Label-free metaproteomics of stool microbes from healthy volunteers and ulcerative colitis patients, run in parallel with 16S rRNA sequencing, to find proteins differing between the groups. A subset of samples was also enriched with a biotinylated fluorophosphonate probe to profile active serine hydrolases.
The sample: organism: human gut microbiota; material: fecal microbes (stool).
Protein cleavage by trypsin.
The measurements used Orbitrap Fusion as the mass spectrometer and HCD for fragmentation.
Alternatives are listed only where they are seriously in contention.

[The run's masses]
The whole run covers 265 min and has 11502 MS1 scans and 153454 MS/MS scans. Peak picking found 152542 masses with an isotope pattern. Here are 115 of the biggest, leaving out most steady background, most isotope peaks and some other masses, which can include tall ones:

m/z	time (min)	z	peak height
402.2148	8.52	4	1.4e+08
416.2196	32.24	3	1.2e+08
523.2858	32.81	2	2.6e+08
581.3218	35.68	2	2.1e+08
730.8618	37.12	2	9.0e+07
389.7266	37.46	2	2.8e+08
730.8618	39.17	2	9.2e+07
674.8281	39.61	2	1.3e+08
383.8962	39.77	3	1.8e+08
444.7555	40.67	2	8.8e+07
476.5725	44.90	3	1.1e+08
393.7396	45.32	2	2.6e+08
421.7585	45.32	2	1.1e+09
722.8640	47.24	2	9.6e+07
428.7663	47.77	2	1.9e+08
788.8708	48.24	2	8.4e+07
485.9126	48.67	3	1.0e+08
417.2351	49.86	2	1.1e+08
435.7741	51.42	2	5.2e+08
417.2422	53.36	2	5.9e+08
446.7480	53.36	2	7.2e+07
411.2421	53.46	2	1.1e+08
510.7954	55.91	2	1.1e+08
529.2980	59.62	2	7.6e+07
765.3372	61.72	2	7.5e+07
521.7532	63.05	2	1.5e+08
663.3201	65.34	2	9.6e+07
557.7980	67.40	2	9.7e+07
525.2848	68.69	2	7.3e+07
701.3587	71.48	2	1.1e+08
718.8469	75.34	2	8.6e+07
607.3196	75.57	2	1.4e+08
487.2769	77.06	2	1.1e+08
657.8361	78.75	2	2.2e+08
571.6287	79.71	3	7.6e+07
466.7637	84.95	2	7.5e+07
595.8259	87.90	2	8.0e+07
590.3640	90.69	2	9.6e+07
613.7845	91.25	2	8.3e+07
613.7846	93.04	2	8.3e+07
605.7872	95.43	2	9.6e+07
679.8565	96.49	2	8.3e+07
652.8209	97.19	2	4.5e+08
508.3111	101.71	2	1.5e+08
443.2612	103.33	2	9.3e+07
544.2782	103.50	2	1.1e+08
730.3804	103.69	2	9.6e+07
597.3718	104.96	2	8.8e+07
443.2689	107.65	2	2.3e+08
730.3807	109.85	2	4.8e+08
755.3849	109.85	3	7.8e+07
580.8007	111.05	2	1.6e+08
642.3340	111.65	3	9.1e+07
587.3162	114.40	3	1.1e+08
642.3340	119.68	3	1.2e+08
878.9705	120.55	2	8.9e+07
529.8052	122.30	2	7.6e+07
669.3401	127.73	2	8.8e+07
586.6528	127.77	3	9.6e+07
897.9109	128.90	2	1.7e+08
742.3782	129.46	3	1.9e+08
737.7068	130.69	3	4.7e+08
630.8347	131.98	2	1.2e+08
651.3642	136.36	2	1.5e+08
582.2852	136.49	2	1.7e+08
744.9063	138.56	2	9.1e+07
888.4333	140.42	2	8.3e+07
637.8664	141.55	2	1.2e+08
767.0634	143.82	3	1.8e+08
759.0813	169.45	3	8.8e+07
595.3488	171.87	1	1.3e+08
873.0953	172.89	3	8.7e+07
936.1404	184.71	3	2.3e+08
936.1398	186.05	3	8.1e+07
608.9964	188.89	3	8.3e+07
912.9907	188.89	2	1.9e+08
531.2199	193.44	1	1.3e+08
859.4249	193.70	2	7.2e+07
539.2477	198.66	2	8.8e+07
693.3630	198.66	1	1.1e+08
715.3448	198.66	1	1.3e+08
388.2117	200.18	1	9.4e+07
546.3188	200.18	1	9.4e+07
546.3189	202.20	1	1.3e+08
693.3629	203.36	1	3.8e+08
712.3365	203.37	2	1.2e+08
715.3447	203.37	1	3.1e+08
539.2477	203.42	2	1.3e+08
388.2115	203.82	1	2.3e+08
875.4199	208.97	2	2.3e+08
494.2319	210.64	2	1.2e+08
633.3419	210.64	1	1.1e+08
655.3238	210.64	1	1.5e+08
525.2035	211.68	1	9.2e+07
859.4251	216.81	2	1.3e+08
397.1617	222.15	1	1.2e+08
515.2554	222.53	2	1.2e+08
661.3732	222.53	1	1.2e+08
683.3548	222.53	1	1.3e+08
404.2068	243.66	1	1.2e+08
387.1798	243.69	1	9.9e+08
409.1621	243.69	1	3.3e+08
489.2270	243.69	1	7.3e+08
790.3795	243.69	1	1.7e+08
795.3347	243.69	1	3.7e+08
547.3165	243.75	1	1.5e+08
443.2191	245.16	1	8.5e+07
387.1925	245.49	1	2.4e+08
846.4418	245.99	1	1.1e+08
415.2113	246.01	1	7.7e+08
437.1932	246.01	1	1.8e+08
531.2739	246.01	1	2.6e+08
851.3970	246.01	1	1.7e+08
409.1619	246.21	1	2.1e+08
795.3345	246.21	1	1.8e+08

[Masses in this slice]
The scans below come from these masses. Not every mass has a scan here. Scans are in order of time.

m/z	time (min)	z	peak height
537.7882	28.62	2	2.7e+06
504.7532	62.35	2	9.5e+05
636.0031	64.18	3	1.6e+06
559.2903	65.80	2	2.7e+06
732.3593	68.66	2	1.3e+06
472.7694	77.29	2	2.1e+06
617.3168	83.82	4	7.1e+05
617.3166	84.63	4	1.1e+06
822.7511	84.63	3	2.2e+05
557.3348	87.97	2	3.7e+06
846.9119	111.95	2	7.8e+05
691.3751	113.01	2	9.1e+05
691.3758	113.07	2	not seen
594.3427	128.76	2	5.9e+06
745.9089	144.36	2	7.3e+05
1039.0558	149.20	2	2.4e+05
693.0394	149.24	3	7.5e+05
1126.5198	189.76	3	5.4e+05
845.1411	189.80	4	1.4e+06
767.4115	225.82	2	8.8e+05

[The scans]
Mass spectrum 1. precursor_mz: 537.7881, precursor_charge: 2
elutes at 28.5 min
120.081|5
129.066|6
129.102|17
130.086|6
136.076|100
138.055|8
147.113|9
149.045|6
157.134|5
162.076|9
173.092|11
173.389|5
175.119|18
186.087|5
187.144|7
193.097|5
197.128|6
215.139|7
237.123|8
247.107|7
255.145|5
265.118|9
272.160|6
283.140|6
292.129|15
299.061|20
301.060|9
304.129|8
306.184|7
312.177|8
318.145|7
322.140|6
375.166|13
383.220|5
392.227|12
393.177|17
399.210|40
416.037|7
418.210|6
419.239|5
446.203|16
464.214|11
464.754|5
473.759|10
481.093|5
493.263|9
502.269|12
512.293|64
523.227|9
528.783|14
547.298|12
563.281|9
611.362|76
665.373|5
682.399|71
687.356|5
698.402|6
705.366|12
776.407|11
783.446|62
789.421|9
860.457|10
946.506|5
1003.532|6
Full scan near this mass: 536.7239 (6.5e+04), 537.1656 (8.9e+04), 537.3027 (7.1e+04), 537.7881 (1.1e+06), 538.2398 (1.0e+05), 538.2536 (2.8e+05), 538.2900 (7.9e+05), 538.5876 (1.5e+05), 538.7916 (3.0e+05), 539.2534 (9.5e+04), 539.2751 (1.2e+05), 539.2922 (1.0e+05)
Matched peaks:
mz,ion
175.119,y1 +R
312.177,y2 +H
399.210,y3 +S
512.293,y4 +I
611.362,y5 +V
306.184,y5++
682.399,y6 +A
783.446,y7 +T
392.227,y7++
946.506,y8 +Y
473.759,y8++
1003.532,y9 +G
502.269,y9++
129.066,b2 +AG
292.129,b3 +Y
393.177,b4 +T
464.214,b5 +A
563.281,b6 +V
665.373,y6-NH3
383.220,y7-H2O++
464.754,y8-H2O++
493.263,y9-H2O++
375.166,b4-H2O
446.203,b5-H2O
528.783,precursor-H2O++
173.092,int TA
237.123,int YT-CO
247.107,int YT-H2O
265.118,int YT
272.160,int TAV
304.129,int GYT-H2O
322.140,int GYT
136.076,Imm-Y
Best hit: AGYTAVISHR (0.99)

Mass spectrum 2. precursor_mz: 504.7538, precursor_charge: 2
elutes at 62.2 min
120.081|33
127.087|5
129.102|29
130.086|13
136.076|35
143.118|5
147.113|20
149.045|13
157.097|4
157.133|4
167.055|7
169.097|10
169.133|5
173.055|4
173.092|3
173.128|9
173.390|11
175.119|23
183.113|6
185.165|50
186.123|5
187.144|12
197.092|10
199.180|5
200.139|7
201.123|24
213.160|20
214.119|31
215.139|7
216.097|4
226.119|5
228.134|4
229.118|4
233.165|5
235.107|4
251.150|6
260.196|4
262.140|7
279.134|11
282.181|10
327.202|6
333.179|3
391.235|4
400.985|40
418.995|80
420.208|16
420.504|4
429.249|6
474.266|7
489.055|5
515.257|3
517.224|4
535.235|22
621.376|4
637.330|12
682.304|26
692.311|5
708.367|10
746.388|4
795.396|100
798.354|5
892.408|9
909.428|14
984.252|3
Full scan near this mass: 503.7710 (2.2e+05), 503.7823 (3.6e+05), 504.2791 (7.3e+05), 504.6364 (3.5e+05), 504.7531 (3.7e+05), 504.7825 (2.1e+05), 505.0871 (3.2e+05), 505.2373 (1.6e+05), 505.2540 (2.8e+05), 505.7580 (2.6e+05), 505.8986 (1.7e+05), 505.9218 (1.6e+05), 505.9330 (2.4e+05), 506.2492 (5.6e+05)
Matched peaks:
mz,ion
147.113,y1 +K
262.140,y2 +D
333.179,y3 +A
420.208,y4 +S
535.235,y5 +D
682.304,y6 +F
909.428,y8 +NL
214.119,b2 +VN
327.202,b3 +L
474.266,b4 +F
129.102,y1-H2O
130.086,y1-NH3
517.224,y5-H2O
892.408,y8-NH3
197.092,b2-NH3
186.123,a2
120.081,Imm-F
Best hit: VNLFDSADK (0.99)

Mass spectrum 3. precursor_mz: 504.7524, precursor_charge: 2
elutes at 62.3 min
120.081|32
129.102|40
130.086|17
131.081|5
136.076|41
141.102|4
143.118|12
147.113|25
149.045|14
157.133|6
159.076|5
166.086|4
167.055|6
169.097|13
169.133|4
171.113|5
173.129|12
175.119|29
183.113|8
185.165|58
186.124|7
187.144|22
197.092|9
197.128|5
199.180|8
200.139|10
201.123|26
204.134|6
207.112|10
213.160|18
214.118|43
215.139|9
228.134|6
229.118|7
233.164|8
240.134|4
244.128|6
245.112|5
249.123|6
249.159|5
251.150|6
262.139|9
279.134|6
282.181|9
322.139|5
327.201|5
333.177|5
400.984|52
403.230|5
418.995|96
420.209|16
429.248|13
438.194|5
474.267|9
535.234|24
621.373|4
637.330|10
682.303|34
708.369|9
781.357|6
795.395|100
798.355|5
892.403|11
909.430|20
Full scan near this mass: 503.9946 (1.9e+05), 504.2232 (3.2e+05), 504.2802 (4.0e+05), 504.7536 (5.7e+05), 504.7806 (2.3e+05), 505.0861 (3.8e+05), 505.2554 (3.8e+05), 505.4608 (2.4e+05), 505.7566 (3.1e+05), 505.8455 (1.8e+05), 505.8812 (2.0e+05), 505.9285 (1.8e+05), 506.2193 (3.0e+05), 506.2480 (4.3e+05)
The same precursor as scan 2 and at about the same time. The peaks in common include that scan's b4, y1, y2, y3, y4, y5, y6 and y8.
Matched peaks:
mz,ion
147.113,y1 +K
262.139,y2 +D
333.177,y3 +A
420.209,y4 +S
535.234,y5 +D
682.303,y6 +F
795.395,y7 +L
909.430,y8 +N
214.118,b2 +VN
327.201,b3 +L
474.267,b4 +F
129.102,y1-H2O
130.086,y1-NH3
244.128,y2-H2O
245.112,y2-NH3
892.403,y8-NH3
197.092,b2-NH3
186.124,a2
120.081,Imm-F
Best hit: VNLFDSADK (0.99)

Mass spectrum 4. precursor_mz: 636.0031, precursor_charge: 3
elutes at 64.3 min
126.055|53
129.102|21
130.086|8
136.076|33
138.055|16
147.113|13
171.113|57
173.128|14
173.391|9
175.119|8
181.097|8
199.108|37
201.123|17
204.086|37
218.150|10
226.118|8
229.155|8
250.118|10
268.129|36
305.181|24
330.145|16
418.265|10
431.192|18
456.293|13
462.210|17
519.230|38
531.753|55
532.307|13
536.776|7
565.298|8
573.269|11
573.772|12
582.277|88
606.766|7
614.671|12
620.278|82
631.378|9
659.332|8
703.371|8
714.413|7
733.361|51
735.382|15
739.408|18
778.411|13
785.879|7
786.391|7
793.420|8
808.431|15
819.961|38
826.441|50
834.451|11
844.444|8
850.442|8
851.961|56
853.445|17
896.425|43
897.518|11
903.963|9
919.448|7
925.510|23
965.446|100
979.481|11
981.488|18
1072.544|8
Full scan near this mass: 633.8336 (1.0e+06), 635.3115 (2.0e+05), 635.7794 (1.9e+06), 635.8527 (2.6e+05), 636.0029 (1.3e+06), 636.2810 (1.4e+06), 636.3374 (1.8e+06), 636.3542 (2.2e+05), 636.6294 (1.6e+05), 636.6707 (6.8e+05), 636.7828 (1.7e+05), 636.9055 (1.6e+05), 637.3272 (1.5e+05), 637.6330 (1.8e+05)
Matched peaks:
mz,ion
147.113,y1 +K
218.150,y2 +A
305.181,y3 +S
418.265,y4 +I
735.382,y5 +N[HexNAc]
834.451,y6 +V
981.488,y7 +M[Oxidation]
853.445,y14++
903.963,y15++ +T
201.123,b2 +VT
456.293,b4 +VR
739.408,b7 +PGE
826.441,b8 +S
925.510,b9 +V
1072.544,b10 +M[Oxidation]
536.776,b10++
129.102,y1-H2O
130.086,y1-NH3
844.444,y14-H2O++
808.431,b8-H2O
173.128,a2
897.518,a9
614.671,precursor-CH4SO+++
Best hit: VTVRPGESVM[Oxidation]VN[HexNAc]ISAK (0.85); else something unlisted (0.15)

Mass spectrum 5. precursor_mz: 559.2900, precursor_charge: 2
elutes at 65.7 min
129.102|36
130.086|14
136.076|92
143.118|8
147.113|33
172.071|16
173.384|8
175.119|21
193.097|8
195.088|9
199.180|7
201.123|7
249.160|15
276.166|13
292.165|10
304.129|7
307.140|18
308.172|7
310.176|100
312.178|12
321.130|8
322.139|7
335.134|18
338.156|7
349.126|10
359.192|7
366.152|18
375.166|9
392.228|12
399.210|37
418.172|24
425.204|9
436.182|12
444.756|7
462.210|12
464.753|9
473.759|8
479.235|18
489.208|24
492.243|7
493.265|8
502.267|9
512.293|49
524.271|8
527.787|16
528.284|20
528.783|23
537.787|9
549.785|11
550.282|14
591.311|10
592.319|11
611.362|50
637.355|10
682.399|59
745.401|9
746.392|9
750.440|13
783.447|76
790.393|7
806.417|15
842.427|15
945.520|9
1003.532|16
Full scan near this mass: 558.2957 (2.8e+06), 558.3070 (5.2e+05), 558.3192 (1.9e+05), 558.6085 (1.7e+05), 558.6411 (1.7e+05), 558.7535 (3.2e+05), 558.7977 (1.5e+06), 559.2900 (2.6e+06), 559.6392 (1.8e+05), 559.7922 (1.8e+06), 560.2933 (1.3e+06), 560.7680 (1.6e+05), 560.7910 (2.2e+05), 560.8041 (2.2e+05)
Relative to scan 1, this peptide measures about 43.00 Da heavier. Recurring here: scan 1's y4, y5, y6, y7, y7++, y8++, y9 and y9++. Moved by the same mass: scan 1's b2 to 172.071, b3 to 335.134, b4 to 436.182.
Matched peaks:
mz,ion
175.119,y1 +R
312.178,y2 +H
399.210,y3 +S
512.293,y4 +I
611.362,y5 +V
682.399,y6 +A
783.447,y7 +T
392.228,y7++
473.759,y8++ +Y
1003.532,y9 +G
502.267,y9++
172.071,b2 +[Carbamyl]-AG
335.134,b3 +Y
436.182,b4 +T
464.753,y8-H2O++
493.265,y9-H2O++
418.172,b4-H2O
489.208,b5-H2O
307.140,a3
550.282,precursor-H2O++
201.123,int IS
304.129,int GYT-H2O
322.139,int GYT
136.076,Imm-Y
Best hit: [Carbamyl]-AGYTAVISHR (0.90)

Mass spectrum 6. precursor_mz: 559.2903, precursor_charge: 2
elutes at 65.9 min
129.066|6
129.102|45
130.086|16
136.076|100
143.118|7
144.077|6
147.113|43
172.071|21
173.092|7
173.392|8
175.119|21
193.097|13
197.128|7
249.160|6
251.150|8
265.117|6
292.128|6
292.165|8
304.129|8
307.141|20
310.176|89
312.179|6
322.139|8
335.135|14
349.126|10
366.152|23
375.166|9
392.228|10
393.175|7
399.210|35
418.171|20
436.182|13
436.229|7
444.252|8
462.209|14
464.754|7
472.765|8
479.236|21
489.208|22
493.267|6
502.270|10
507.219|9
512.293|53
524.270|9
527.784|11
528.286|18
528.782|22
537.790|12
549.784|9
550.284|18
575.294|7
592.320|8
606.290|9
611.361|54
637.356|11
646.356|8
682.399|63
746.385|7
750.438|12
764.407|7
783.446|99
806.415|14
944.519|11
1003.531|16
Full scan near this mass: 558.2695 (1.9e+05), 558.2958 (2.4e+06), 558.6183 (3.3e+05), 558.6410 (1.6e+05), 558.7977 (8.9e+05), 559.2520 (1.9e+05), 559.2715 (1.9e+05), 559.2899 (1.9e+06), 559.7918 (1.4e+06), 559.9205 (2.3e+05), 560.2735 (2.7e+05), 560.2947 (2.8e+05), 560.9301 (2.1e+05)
The same precursor as scan 5 and at about the same time. Recurring here: scan 5's y3, y4, y5, y6, y7, y7++, y9 and y9++.
Matched peaks:
mz,ion
175.119,y1 +R
312.179,y2 +H
399.210,y3 +S
512.293,y4 +I
611.361,y5 +V
682.399,y6 +A
783.446,y7 +T
392.228,y7++
1003.531,y9 +GY
502.270,y9++
172.071,b2 +[Carbamyl]-AG
335.135,b3 +Y
436.182,b4 +T
507.219,b5 +A
606.290,b6 +V
464.754,y8-H2O++
493.267,y9-H2O++
418.171,b4-H2O
489.208,b5-H2O
144.077,a2
307.141,a3
550.284,precursor-H2O++
173.092,int TA
265.117,int YT
304.129,int GYT-H2O
322.139,int GYT
393.175,int GYTA
136.076,Imm-Y
Best hit: [Carbamyl]-AGYTAVISHR (0.90)

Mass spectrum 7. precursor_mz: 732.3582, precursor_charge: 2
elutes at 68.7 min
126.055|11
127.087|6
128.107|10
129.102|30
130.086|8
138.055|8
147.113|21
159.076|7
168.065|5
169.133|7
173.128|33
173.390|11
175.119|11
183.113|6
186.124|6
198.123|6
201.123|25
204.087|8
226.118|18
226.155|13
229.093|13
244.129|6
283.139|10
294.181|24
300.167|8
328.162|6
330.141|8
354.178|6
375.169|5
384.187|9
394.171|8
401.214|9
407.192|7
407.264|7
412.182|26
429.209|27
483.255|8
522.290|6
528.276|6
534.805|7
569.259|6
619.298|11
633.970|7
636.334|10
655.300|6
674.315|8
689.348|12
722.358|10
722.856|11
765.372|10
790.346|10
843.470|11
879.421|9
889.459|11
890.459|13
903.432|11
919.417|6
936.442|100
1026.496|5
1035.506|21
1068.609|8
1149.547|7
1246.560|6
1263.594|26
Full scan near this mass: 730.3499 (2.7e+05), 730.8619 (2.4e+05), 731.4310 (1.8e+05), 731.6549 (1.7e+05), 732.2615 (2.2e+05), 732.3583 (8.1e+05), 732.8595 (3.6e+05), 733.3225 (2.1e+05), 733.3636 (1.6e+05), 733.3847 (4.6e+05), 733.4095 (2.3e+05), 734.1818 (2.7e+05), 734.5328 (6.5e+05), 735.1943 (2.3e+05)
Matched peaks:
mz,ion
147.113,y1 +K
294.181,y2 +F
407.264,y3 +I
522.290,y4 +D
636.334,y5 +N
765.372,y6 +E
879.421,y7 +N
936.442,y8 +G
1035.506,y9 +V
1149.547,y10 +N
1263.594,y12 +GG
201.123,b2 +VT
429.209,b5 +GGN
528.276,b6 +V
129.102,y1-H2O
130.086,y1-NH3
919.417,y8-NH3
1246.560,y12-NH3
674.315,y13-NH3++
183.113,b2-H2O
412.182,b5-NH3
173.128,a2
401.214,a5
159.076,int TG
229.093,int GGN
328.162,int GGNV
330.141,int TGGN
Best hit: VTGGNVGNENDIFK (0.99)

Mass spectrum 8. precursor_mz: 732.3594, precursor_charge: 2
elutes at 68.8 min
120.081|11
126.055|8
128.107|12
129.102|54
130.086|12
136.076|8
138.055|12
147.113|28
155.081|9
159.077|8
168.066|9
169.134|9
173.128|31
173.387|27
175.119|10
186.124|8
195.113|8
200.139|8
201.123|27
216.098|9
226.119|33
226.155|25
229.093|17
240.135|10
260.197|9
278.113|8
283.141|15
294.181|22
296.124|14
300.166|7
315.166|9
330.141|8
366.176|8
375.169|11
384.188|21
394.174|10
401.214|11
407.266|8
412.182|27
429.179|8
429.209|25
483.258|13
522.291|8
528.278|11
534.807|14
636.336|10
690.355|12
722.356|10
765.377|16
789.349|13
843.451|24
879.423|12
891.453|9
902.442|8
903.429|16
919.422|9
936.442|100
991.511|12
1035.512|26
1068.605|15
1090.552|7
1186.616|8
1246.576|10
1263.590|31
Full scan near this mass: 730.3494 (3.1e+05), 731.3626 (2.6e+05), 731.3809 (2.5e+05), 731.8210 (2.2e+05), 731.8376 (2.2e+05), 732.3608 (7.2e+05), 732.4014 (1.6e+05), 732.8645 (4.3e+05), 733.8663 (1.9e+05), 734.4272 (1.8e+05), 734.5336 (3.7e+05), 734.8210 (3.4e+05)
The same precursor as scan 7 and at about the same time. Recurring here: that scan's y3, y4, y5, y6, y7, y8, y9 and y12.
Matched peaks:
mz,ion
147.113,y1 +K
294.181,y2 +F
407.266,y3 +I
522.291,y4 +D
636.336,y5 +N
765.377,y6 +E
879.423,y7 +N
936.442,y8 +G
1035.512,y9 +V
1263.590,y12 +GGN
201.123,b2 +VT
315.166,b4 +GG
429.209,b5 +N
528.278,b6 +V
129.102,y1-H2O
130.086,y1-NH3
919.422,y8-NH3
1246.576,y12-NH3
240.135,b3-H2O
412.182,b5-NH3
173.128,a2
401.214,a5
159.077,int TG
216.098,int TGG
229.093,int GGN
330.141,int TGGN
120.081,Imm-F
Best hit: VTGGNVGNENDIFK (0.99)

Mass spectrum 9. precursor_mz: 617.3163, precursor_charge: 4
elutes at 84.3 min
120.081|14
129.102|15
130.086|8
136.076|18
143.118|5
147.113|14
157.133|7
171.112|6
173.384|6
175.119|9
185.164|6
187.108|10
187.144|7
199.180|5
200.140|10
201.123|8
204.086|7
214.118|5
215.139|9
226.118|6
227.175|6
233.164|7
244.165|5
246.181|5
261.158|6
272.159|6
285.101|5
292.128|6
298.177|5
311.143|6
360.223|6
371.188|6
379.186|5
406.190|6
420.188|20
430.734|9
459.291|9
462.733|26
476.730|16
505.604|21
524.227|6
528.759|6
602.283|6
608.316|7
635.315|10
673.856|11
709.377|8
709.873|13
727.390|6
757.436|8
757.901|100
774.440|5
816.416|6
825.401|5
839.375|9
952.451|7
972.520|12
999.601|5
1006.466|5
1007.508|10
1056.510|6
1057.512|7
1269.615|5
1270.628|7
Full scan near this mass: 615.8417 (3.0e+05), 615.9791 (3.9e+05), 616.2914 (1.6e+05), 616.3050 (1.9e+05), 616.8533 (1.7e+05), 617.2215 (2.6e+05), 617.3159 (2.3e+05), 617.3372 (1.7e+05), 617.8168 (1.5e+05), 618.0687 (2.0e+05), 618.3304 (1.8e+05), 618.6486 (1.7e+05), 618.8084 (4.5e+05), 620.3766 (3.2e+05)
Matched peaks:
mz,ion
147.113,y1 +K
246.181,y2 +V
360.223,y3 +N
459.291,y4 +V
774.440,y7 +TVD
673.856,y12++
709.377,y13++ +A
757.901,y14++ +P
505.604,y14+++
285.101,b2 +HM[Oxidation]
839.375,b7
420.188,b7++
952.451,b8 +I
476.730,b8++
129.102,y1-H2O
130.086,y1-NH3
201.123,int TV
214.118,int VN
120.081,Imm-F
709.873,y13++ M+1
Best hit: HM[Oxidation]KPAEEIPAFRPGDTVDVNVK (0.90)

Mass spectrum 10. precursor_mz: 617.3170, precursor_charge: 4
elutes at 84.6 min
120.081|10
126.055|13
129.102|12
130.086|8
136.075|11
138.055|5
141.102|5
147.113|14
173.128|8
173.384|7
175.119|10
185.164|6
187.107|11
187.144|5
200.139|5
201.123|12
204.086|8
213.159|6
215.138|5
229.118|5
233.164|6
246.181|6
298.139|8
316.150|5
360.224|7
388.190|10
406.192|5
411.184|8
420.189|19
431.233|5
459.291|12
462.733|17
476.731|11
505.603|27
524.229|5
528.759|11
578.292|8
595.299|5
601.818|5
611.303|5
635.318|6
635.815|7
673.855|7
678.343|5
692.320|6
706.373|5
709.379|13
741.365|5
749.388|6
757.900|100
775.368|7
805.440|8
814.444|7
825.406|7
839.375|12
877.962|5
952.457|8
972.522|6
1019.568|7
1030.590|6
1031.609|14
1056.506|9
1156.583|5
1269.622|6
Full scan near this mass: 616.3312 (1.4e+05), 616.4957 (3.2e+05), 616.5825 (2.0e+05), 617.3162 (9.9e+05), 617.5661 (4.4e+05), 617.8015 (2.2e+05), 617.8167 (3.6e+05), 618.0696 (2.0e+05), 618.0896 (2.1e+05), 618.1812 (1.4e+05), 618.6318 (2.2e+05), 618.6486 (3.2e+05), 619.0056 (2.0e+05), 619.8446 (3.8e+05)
Same precursor as scan 9 and at about the same time. Shared peaks include that scan's y1, y2, y3, y4, y12++, y13++, y14++ and y14+++.
Matched peaks:
mz,ion
147.113,y1 +K
246.181,y2 +V
360.224,y3 +N
459.291,y4 +V
673.855,y12++
709.379,y13++ +A
757.900,y14++ +P
505.603,y14+++
814.444,y15++ +I
839.375,b7
420.189,b7++
952.457,b8 +I
476.731,b8++
129.102,y1-H2O
130.086,y1-NH3
749.388,y14-NH3++
805.440,y15-H2O++
1156.583,y21-NH3++
692.320,b6-H2O
775.368,b7-CH4SO
411.184,b7-H2O++
173.128,int TV-CO
201.123,int TV
298.139,int PAE
316.150,int DTV
120.081,Imm-F
Best hit: HM[Oxidation]KPAEEIPAFRPGDTVDVNVK (0.90)

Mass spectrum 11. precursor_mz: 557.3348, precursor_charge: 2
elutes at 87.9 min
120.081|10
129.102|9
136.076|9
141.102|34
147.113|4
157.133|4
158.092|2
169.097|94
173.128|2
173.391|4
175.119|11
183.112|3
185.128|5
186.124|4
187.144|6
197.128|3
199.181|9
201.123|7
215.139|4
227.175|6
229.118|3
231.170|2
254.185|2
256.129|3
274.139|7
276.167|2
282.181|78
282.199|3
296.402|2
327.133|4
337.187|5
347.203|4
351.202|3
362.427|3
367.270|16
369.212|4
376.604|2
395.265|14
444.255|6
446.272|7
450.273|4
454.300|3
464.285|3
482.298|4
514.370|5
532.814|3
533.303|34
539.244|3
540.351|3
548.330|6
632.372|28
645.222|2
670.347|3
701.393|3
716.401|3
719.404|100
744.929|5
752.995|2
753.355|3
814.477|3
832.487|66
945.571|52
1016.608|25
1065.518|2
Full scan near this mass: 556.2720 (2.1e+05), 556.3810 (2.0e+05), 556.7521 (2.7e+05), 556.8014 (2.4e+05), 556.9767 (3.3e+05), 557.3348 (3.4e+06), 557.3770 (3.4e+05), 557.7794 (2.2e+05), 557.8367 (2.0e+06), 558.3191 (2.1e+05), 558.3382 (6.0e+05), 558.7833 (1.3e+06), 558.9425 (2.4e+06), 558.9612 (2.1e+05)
Matched peaks:
mz,ion
175.119,y1 +R
276.167,y2 +T
347.203,y3 +A
446.272,y4 +V
533.303,y5 +S
632.372,y6 +V
719.404,y7 +S
832.487,y8 +L
945.571,y9 +L
1016.608,y10 +A
169.097,b2 +PA
282.181,b3 +L
395.265,b4 +L
482.298,b5 +S
158.092,y1-NH3
701.393,y7-H2O
351.202,y7-H2O++
814.477,y8-H2O
464.285,b5-H2O
141.102,a2
254.185,a3
367.270,a4
454.300,a5
548.330,precursor-H2O++
157.133,int AL-CO
173.128,int LS-CO
183.112,int LS-H2O
185.128,int AL
199.181,int LL-CO
201.123,int LS
227.175,int LL
256.129,int SVS-H2O
274.139,int SVS
Best hit: PALLSVSVATR (0.99)

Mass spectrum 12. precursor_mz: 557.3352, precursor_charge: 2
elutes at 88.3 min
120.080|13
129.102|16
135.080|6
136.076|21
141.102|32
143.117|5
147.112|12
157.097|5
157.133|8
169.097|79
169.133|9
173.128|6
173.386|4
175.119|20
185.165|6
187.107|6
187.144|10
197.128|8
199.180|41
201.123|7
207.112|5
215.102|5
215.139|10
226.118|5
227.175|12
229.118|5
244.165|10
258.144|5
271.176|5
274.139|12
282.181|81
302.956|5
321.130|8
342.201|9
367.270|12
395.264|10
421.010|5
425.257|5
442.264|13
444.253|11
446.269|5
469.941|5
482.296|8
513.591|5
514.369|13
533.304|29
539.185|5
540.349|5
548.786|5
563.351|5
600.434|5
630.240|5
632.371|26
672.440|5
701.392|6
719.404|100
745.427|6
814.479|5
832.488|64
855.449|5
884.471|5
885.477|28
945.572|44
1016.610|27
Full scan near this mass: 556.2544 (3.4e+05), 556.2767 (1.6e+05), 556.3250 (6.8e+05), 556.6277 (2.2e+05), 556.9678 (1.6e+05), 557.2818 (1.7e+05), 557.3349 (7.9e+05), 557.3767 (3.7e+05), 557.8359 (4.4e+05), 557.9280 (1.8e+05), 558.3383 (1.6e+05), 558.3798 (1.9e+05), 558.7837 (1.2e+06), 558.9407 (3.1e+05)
The same precursor as scan 11 and at about the same time. Recurring here: scan 11's y1, y4, y5, y6, y7, y8, y9 and y10.
Matched peaks:
mz,ion
175.119,y1 +R
446.269,y4 +VAT
533.304,y5 +S
632.371,y6 +V
719.404,y7 +S
832.488,y8 +L
945.572,y9 +L
1016.610,y10 +A
169.097,b2 +PA
282.181,b3 +L
395.264,b4 +L
482.296,b5 +S
701.392,y7-H2O
814.479,y8-H2O
563.351,b6-H2O
141.102,a2
367.270,a4
173.128,int LS-CO
187.107,int SV
199.180,int LL-CO
201.123,int LS
227.175,int LL
258.144,int SVA
274.139,int SVS
Best hit: PALLSVSVATR (0.99)

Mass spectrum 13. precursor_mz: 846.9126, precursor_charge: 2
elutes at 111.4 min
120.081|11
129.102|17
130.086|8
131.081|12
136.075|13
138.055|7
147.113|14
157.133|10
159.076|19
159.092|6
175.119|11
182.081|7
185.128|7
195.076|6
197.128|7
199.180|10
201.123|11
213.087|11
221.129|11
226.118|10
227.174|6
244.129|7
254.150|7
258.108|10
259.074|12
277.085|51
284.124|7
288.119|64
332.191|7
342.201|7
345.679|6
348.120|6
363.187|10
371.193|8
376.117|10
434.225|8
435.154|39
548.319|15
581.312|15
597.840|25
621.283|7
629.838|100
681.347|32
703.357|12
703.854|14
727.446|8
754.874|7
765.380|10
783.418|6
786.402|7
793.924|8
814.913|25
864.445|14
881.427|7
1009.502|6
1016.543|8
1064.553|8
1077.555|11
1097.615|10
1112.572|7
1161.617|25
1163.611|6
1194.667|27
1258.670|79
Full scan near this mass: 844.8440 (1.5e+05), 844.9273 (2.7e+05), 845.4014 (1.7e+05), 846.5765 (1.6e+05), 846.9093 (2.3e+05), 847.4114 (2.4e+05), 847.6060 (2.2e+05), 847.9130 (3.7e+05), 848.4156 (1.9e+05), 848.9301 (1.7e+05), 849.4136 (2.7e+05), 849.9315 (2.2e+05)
Matched peaks:
mz,ion
147.113,y1 +K
363.187,y3 +TD
434.225,y4 +A
765.380,y7 +AM[Oxidation]I
864.445,y8 +V
1161.617,y11 +PSI
581.312,y11++
1258.670,y12 +P
629.838,y12++
703.357,y13++ +M[Oxidation]
159.076,b2 +SA
288.119,b3 +E
435.154,b4 +M[Oxidation]
129.102,y1-H2O
130.086,y1-NH3
244.129,y2-H2O
1097.615,y11-CH4SO
1194.667,y12-CH4SO
597.840,y12-CH4SO++
131.081,a2
814.913,precursor-CH4SO++
157.133,int IA-CO
185.128,int IA
201.123,int SI
259.074,int EM[Oxidation]-H2O
277.085,int EM[Oxidation]
348.120,int AEM[Oxidation]
703.854,y13++ M+1
Best hit: SAEM[Oxidation]PPSIVAM[Oxidation]IATDK (0.99)

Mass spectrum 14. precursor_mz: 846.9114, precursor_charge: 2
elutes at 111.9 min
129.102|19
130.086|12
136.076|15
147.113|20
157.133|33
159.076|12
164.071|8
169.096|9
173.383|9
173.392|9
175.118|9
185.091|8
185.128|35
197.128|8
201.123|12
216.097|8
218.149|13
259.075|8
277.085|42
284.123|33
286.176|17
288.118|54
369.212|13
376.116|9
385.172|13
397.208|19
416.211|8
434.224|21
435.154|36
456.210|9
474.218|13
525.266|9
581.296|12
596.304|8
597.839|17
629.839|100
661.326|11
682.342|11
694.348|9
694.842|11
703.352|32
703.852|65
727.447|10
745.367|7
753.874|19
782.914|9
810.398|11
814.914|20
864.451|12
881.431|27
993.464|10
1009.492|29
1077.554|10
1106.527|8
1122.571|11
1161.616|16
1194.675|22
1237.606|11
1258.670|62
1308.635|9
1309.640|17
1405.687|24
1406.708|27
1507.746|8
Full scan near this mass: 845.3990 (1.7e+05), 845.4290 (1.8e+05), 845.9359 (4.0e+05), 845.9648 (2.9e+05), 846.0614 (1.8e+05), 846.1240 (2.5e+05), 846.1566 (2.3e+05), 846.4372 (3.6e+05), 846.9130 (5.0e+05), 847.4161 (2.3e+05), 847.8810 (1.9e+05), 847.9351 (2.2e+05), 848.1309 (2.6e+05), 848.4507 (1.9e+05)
Same precursor as scan 13 and at about the same time. Recurring here: that scan's b4, y1, y4, y8, y11, y12, y12++ and y13++.
Matched peaks:
mz,ion
147.113,y1 +K
434.224,y4 +ATD
694.348,y6 +M[Oxidation]I
864.451,y8 +VA
1161.616,y11 +PSI
1258.670,y12 +P
629.839,y12++
703.352,y13++ +M[Oxidation]
159.076,b2 +SA
288.118,b3 +E
435.154,b4 +M[Oxidation]
129.102,y1-H2O
130.086,y1-NH3
416.211,y4-H2O
1194.675,y12-CH4SO
597.839,y12-CH4SO++
694.842,y13-NH3++
814.914,precursor-CH4SO++
286.176,int IAT
Best hit: SAEM[Oxidation]PPSIVAM[Oxidation]IATDK (0.99)

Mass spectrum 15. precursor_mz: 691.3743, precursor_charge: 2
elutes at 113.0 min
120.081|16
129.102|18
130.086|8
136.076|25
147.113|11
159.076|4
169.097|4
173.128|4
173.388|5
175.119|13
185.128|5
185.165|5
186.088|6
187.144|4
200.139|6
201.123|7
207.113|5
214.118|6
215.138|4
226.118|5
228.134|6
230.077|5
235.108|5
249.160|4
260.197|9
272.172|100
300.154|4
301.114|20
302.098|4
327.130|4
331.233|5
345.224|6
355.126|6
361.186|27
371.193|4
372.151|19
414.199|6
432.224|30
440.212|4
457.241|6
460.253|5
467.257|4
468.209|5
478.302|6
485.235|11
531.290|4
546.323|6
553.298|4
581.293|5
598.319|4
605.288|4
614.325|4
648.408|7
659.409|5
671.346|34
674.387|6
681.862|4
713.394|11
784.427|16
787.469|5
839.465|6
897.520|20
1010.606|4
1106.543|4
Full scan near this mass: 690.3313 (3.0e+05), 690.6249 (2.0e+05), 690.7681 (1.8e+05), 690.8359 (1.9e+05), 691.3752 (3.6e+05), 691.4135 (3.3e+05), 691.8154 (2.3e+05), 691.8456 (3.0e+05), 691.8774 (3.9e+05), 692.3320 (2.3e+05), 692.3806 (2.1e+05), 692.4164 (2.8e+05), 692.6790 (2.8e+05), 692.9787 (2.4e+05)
Matched peaks:
mz,ion
175.119,y1 +R
272.172,y2 +P
614.325,y6
671.346,y7 +G
784.427,y8 +L
897.520,y9 +L
1010.606,y10 +I
186.088,b2 +AN
301.114,b3 +D
372.151,b4 +A
485.235,b5 +I
598.319,b6 +L
839.465,b9 +LGA
355.126,b4-NH3
468.209,b5-NH3
581.293,b6-NH3
457.241,a5
185.128,int AI
228.134,int GAV
230.077,int ND
300.154,int DAI
414.199,int NDAI
Best hit: ANDAILLGAVGDPR (0.99)

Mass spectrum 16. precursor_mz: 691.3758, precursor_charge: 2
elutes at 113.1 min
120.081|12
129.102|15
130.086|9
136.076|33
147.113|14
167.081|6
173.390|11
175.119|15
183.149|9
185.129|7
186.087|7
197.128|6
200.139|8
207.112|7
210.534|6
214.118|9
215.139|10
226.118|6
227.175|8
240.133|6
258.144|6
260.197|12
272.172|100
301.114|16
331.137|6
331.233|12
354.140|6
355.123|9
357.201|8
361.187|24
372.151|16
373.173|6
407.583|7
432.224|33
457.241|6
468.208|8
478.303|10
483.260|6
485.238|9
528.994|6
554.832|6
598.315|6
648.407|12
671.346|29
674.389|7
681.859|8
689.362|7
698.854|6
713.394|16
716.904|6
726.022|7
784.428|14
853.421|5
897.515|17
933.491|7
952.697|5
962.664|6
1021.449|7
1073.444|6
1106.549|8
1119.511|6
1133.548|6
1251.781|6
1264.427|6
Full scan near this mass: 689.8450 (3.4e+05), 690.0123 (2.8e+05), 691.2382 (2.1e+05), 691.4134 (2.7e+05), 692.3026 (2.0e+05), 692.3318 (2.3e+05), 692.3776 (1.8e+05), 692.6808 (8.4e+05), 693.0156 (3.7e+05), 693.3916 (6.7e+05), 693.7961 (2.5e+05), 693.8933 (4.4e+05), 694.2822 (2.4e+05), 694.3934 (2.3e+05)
Same precursor as scan 15 and at about the same time. Recurring here: scan 15's b4, b5, b6, y1, y2, y7, y8 and y9.
Matched peaks:
mz,ion
175.119,y1 +R
272.172,y2 +P
671.346,y7
784.428,y8 +L
897.515,y9 +L
186.087,b2 +AN
301.114,b3 +D
372.151,b4 +A
485.238,b5 +I
598.315,b6 +L
354.140,b4-H2O
355.123,b4-NH3
468.208,b5-NH3
457.241,a5
Best hit: ANDAILLGAVGDPR (0.99)

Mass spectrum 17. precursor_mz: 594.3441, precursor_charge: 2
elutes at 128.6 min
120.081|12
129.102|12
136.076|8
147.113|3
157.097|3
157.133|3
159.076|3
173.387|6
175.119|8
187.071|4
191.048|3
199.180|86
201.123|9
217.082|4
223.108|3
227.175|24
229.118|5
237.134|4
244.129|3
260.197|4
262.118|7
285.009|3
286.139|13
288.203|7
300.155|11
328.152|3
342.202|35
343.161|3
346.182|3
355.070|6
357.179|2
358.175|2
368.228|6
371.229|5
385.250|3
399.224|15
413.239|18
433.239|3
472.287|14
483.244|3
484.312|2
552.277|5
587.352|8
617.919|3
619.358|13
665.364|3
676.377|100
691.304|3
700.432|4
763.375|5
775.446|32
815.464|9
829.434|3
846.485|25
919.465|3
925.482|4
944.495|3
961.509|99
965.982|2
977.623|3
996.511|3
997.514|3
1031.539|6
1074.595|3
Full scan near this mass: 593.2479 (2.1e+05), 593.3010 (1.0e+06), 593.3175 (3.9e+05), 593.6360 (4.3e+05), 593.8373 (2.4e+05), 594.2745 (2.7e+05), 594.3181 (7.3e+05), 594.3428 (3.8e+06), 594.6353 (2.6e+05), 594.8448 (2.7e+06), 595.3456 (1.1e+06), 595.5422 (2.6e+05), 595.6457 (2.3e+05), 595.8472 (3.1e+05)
Matched peaks:
mz,ion
175.119,y1 +R
288.203,y2 +L
472.287,y4 +SP
619.358,y5 +F
676.377,y6 +G
775.446,y7 +V
846.485,y8 +A
961.509,y9 +D
1074.595,y10 +I
227.175,b2 +LI
342.202,b3 +D
413.239,b4 +A
368.228,y3-NH3
199.180,a2
129.102,int VG-CO
157.097,int VG
159.076,int DA-CO
187.071,int DA
201.123,int ID-CO
229.118,int ID
286.139,int DAV
300.155,int IDA
343.161,int DAVG
399.224,int IDAV
120.081,Imm-F
Best hit: LIDAVGFSPLR (0.99)

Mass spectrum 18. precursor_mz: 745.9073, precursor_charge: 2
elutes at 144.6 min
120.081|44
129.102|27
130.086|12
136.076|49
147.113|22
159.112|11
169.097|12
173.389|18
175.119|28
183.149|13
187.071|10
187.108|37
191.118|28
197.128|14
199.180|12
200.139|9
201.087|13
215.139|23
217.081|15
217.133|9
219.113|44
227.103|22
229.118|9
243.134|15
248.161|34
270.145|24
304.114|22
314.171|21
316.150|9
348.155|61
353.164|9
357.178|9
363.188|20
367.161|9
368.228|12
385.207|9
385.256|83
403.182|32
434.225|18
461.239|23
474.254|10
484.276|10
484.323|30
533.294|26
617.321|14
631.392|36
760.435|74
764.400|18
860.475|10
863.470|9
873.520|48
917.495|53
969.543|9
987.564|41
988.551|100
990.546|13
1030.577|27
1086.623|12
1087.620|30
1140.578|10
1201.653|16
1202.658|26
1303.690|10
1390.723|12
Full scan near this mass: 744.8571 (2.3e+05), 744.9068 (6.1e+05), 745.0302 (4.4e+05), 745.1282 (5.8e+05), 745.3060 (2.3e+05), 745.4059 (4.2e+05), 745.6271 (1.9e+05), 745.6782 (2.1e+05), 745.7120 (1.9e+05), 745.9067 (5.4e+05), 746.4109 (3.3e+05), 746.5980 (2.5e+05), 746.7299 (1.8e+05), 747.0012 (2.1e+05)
Matched peaks:
mz,ion
147.113,y1 +K
248.161,y2 +T
363.188,y3 +D
434.225,y4 +A
533.294,y5 +V
860.475,y8 +EVV
917.495,y9 +G
1030.577,y10 +L
219.113,b2 +FA
348.155,b3 +E
461.239,b4 +L
129.102,y1-H2O
130.086,y1-NH3
191.118,a2
314.171,int AEL
385.207,int GEVV
120.081,Imm-F
Best hit: FAELLGEVVVADTK (0.99)

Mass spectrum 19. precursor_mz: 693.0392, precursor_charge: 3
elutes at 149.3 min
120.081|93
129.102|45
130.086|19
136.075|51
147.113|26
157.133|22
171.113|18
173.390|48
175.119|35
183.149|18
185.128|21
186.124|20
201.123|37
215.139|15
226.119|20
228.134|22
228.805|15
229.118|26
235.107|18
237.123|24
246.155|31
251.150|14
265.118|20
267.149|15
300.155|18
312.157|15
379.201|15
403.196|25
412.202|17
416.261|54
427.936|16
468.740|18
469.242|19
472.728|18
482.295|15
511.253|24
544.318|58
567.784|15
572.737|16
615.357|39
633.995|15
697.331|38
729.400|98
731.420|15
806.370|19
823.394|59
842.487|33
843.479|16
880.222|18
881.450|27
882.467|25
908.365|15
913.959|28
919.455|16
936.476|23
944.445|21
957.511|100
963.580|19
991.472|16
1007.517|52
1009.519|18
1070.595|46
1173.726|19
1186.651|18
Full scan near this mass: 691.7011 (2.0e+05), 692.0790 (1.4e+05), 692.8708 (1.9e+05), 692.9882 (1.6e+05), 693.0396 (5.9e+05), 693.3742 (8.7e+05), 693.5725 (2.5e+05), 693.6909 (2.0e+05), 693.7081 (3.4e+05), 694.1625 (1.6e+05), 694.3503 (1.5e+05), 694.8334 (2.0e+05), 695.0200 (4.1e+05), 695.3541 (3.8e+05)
Matched peaks:
mz,ion
175.119,y1 +R
246.155,y2 +A
416.261,y4 +GL
544.318,y5 +Q
615.357,y6 +A
729.400,y7 +N
842.487,y8 +L
957.511,y9 +D
1070.595,y10 +I
171.113,b2 +IG
511.253,b5 +PNE
823.394,b8 +PSQ
936.476,b9 +L
1007.517,b10 +A
806.370,b8-NH3
919.455,b9-NH3
300.155,int AID
Best hit: IGPNEPSQLAIDLNAQGLAR (0.99)

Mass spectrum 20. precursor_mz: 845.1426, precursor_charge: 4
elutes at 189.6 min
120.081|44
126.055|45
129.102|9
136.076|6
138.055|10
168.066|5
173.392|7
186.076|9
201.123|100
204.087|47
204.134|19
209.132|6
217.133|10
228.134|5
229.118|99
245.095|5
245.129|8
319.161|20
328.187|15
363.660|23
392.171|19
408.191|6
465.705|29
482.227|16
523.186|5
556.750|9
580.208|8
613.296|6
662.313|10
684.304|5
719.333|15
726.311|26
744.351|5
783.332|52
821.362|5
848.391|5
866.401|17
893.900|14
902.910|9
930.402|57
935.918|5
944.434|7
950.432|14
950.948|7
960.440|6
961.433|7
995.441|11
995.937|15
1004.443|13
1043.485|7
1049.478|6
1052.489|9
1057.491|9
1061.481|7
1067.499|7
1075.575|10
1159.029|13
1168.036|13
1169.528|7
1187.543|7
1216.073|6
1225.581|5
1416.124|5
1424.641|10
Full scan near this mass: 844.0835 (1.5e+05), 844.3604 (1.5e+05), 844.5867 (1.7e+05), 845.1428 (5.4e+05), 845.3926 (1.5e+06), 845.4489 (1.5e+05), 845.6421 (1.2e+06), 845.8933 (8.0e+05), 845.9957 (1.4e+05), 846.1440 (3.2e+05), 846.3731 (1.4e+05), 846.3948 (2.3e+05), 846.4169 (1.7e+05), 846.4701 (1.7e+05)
Matched peaks:
mz,ion
204.134,y2 +GK
319.161,y3 +D
482.227,y4 +Y
726.311,y6 +PM[Oxidation]
363.660,y6++
783.332,y7 +G
392.171,y7++
930.402,y8 +F
465.705,y8++
1043.485,y9 +I
1187.543,y11 +GS
229.118,b2 +DI
328.187,b3 +V
1052.489,b16++
1168.036,b19++ +SGS
129.102,y1-H2O
662.313,y6-CH4SO
719.333,y7-CH4SO
866.401,y8-CH4SO
1169.528,y11-H2O
961.433,y16-NH3++
1159.029,b19-H2O++
1216.073,b20-NH3++
201.123,a2
217.133,int PF-CO
245.095,int PM[Oxidation]
245.129,int PF
408.191,int PFY
523.186,int PM[Oxidation]YD
580.208,int PM[Oxidation]YDG
684.304,int PFYFE
821.362,int PFYFEH
120.081,Imm-F
136.076,Imm-Y
Best hit: DIVPFYFEHGPHIFN[HexNAc]SSGSIFGPM[Oxidation]YDGK (0.20); else DIVPFYFEHGPHIFNS[HexNAc]SGSIFGPM[Oxidation]YDGK (0.05); else DIVPFYFEHGPHIFNSS[HexNAc]GSIFGPM[Oxidation]YDGK (0.05); else something unlisted (0.70)

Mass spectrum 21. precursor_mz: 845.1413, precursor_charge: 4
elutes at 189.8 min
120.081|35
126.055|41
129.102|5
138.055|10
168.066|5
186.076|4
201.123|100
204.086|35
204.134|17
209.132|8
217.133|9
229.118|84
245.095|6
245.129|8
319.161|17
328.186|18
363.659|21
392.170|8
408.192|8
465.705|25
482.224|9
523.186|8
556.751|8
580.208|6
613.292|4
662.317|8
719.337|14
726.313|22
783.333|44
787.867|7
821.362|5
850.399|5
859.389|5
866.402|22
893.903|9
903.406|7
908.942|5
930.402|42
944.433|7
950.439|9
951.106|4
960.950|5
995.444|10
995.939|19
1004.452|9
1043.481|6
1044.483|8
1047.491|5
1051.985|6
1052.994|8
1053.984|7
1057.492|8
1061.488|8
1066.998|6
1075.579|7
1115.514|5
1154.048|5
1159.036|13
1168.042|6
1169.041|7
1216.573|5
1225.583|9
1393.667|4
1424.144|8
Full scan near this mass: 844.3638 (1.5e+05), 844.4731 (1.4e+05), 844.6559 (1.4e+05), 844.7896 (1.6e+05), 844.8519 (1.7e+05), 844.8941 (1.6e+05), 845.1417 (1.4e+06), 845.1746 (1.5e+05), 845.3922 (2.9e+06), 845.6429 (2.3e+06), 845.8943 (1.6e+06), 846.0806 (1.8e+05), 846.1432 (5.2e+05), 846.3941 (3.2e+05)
Matched peaks:
mz,ion
204.134,y2 +GK
319.161,y3 +D
482.224,y4 +Y
726.313,y6 +PM[Oxidation]
363.659,y6++
783.333,y7 +G
392.170,y7++
930.402,y8 +F
465.705,y8++
1043.481,y9 +I
1115.514,y19++
229.118,b2 +DI
328.186,b3 +V
1168.042,b19++
129.102,y1-H2O
662.317,y6-CH4SO
719.337,y7-CH4SO
866.402,y8-CH4SO
1159.036,b19-H2O++
201.123,a2
217.133,int PF-CO
245.095,int PM[Oxidation]
245.129,int PF
408.192,int PFY
523.186,int PM[Oxidation]YD
580.208,int PM[Oxidation]YDG
821.362,int PFYFEH
120.081,Imm-F
Best hit: DIVPFYFEHGPHIFN[HexNAc]SSGSIFGPM[Oxidation]YDGK (0.20); else DIVPFYFEHGPHIFNSSGS[HexNAc]IFGPM[Oxidation]YDGK (0.05); else DIVPFYFEHGPHIFNS[HexNAc]SGSIFGPM[Oxidation]YDGK (0.05); else DIVPFYFEHGPHIFNSS[HexNAc]GSIFGPM[Oxidation]YDGK (0.05); else something unlisted (0.65)

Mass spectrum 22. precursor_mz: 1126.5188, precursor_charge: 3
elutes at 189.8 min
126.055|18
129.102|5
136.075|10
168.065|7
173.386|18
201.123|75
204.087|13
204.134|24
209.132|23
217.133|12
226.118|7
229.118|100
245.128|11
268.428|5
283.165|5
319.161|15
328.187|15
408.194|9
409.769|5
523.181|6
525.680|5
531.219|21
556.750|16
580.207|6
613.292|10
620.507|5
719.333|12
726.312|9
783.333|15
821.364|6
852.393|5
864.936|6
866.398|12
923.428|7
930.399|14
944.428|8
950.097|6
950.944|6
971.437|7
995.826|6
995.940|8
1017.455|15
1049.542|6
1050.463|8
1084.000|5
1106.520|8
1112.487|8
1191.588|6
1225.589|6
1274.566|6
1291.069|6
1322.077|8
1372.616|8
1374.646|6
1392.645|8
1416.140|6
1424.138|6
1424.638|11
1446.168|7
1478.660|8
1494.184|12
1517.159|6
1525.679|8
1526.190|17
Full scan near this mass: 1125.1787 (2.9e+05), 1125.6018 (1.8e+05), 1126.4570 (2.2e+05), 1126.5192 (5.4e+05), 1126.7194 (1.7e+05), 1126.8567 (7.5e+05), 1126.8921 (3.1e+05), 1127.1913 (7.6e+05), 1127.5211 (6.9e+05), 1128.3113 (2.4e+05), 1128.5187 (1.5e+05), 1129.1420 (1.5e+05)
Matched peaks:
mz,ion
204.134,y2 +GK
319.161,y3 +D
726.312,y6 +PM[Oxidation]Y
783.333,y7 +G
930.399,y8 +F
1274.566,y12
1322.077,y22++
1525.679,y25++ +PFY
1017.455,y25+++
229.118,b2 +DI
328.187,b3 +V
129.102,y1-H2O
719.333,y7-CH4SO
866.398,y8-CH4SO
556.750,y10-H2O++
1517.159,y25-NH3++
201.123,a2
217.133,int PF-CO
245.128,int PF
408.194,int PFY
523.181,int PM[Oxidation]YD
580.207,int PM[Oxidation]YDG
821.364,int PFYFEH
136.075,Imm-Y
1526.190,y25++ M+1
Best hit: DIVPFYFEHGPHIFN[HexNAc]SSGSIFGPM[Oxidation]YDGK (0.20); else DIVPFYFEHGPHIFNS[HexNAc]SGSIFGPM[Oxidation]YDGK (0.10); else something unlisted (0.70)

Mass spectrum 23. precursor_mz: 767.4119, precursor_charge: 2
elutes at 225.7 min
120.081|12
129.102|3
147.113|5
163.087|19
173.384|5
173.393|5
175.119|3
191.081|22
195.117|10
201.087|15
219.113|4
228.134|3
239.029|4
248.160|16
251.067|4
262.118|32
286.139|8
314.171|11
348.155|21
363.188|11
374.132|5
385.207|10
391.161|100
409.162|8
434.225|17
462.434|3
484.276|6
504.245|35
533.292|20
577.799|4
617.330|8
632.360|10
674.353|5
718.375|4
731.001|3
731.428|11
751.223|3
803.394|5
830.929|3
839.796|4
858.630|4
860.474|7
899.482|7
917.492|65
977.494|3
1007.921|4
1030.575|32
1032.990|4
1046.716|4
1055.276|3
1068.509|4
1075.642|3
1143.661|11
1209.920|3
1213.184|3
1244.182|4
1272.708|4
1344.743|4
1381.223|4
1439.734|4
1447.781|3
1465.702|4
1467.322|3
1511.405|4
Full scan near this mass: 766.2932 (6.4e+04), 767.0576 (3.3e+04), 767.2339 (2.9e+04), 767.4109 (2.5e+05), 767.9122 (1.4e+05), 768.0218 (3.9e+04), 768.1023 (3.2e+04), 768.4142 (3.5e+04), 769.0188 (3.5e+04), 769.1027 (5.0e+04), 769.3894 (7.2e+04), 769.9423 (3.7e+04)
Against scan 18, the neutral mass is about 43.01 Da heavier. Shared peaks include that scan's y1, y2, y3, y4, y5, y8, y9 and y10. Moved by the same mass: scan 18's b2 to 262.118, b3 to 391.161, b4 to 504.245.
Matched peaks:
mz,ion
147.113,y1 +K
248.160,y2 +T
363.188,y3 +D
434.225,y4 +A
533.292,y5 +V
632.360,y6 +V
731.428,y7 +V
860.474,y8 +E
917.492,y9 +G
1030.575,y10 +L
1143.661,y11 +L
1272.708,y12 +E
191.081,b1 +[Carbamyl]-F
262.118,b2 +A
391.161,b3 +E
504.245,b4 +L
617.330,b5 +L
674.353,b6 +G
803.394,b7 +E
129.102,y1-H2O
899.482,y9-H2O
163.087,a1
201.087,int AE
286.139,int GEV
314.171,int AEL
385.207,int GEVV
120.081,Imm-F
Best hit: [Carbamyl]-FAELLGEVVVADTK (0.90)

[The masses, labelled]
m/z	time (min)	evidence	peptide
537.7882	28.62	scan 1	AGYTAVISHR
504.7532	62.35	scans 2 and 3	VNLFDSADK
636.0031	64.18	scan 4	VTVRPGESVM[Oxidation]VN[HexNAc]ISAK
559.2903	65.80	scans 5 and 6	[Carbamyl]-AGYTAVISHR
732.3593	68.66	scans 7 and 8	VTGGNVGNENDIFK
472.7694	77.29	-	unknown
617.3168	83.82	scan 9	HM[Oxidation]KPAEEIPAFRPGDTVDVNVK
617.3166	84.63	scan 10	HM[Oxidation]KPAEEIPAFRPGDTVDVNVK
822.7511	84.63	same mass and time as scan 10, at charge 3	HM[Oxidation]KPAEEIPAFRPGDTVDVNVK
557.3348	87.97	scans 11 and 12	PALLSVSVATR
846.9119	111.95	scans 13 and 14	SAEM[Oxidation]PPSIVAM[Oxidation]IATDK
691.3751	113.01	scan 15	ANDAILLGAVGDPR
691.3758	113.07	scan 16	ANDAILLGAVGDPR
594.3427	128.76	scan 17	LIDAVGFSPLR
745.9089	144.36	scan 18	FAELLGEVVVADTK
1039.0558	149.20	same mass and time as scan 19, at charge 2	IGPNEPSQLAIDLNAQGLAR
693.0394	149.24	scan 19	IGPNEPSQLAIDLNAQGLAR
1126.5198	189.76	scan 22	DIVPFYFEHGPHIFN[HexNAc]SSGSIFGPM[Oxidation]YDGK (only a guess)
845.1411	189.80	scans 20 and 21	DIVPFYFEHGPHIFN[HexNAc]SSGSIFGPM[Oxidation]YDGK (only a guess)
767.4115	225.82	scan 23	[Carbamyl]-FAELLGEVVVADTK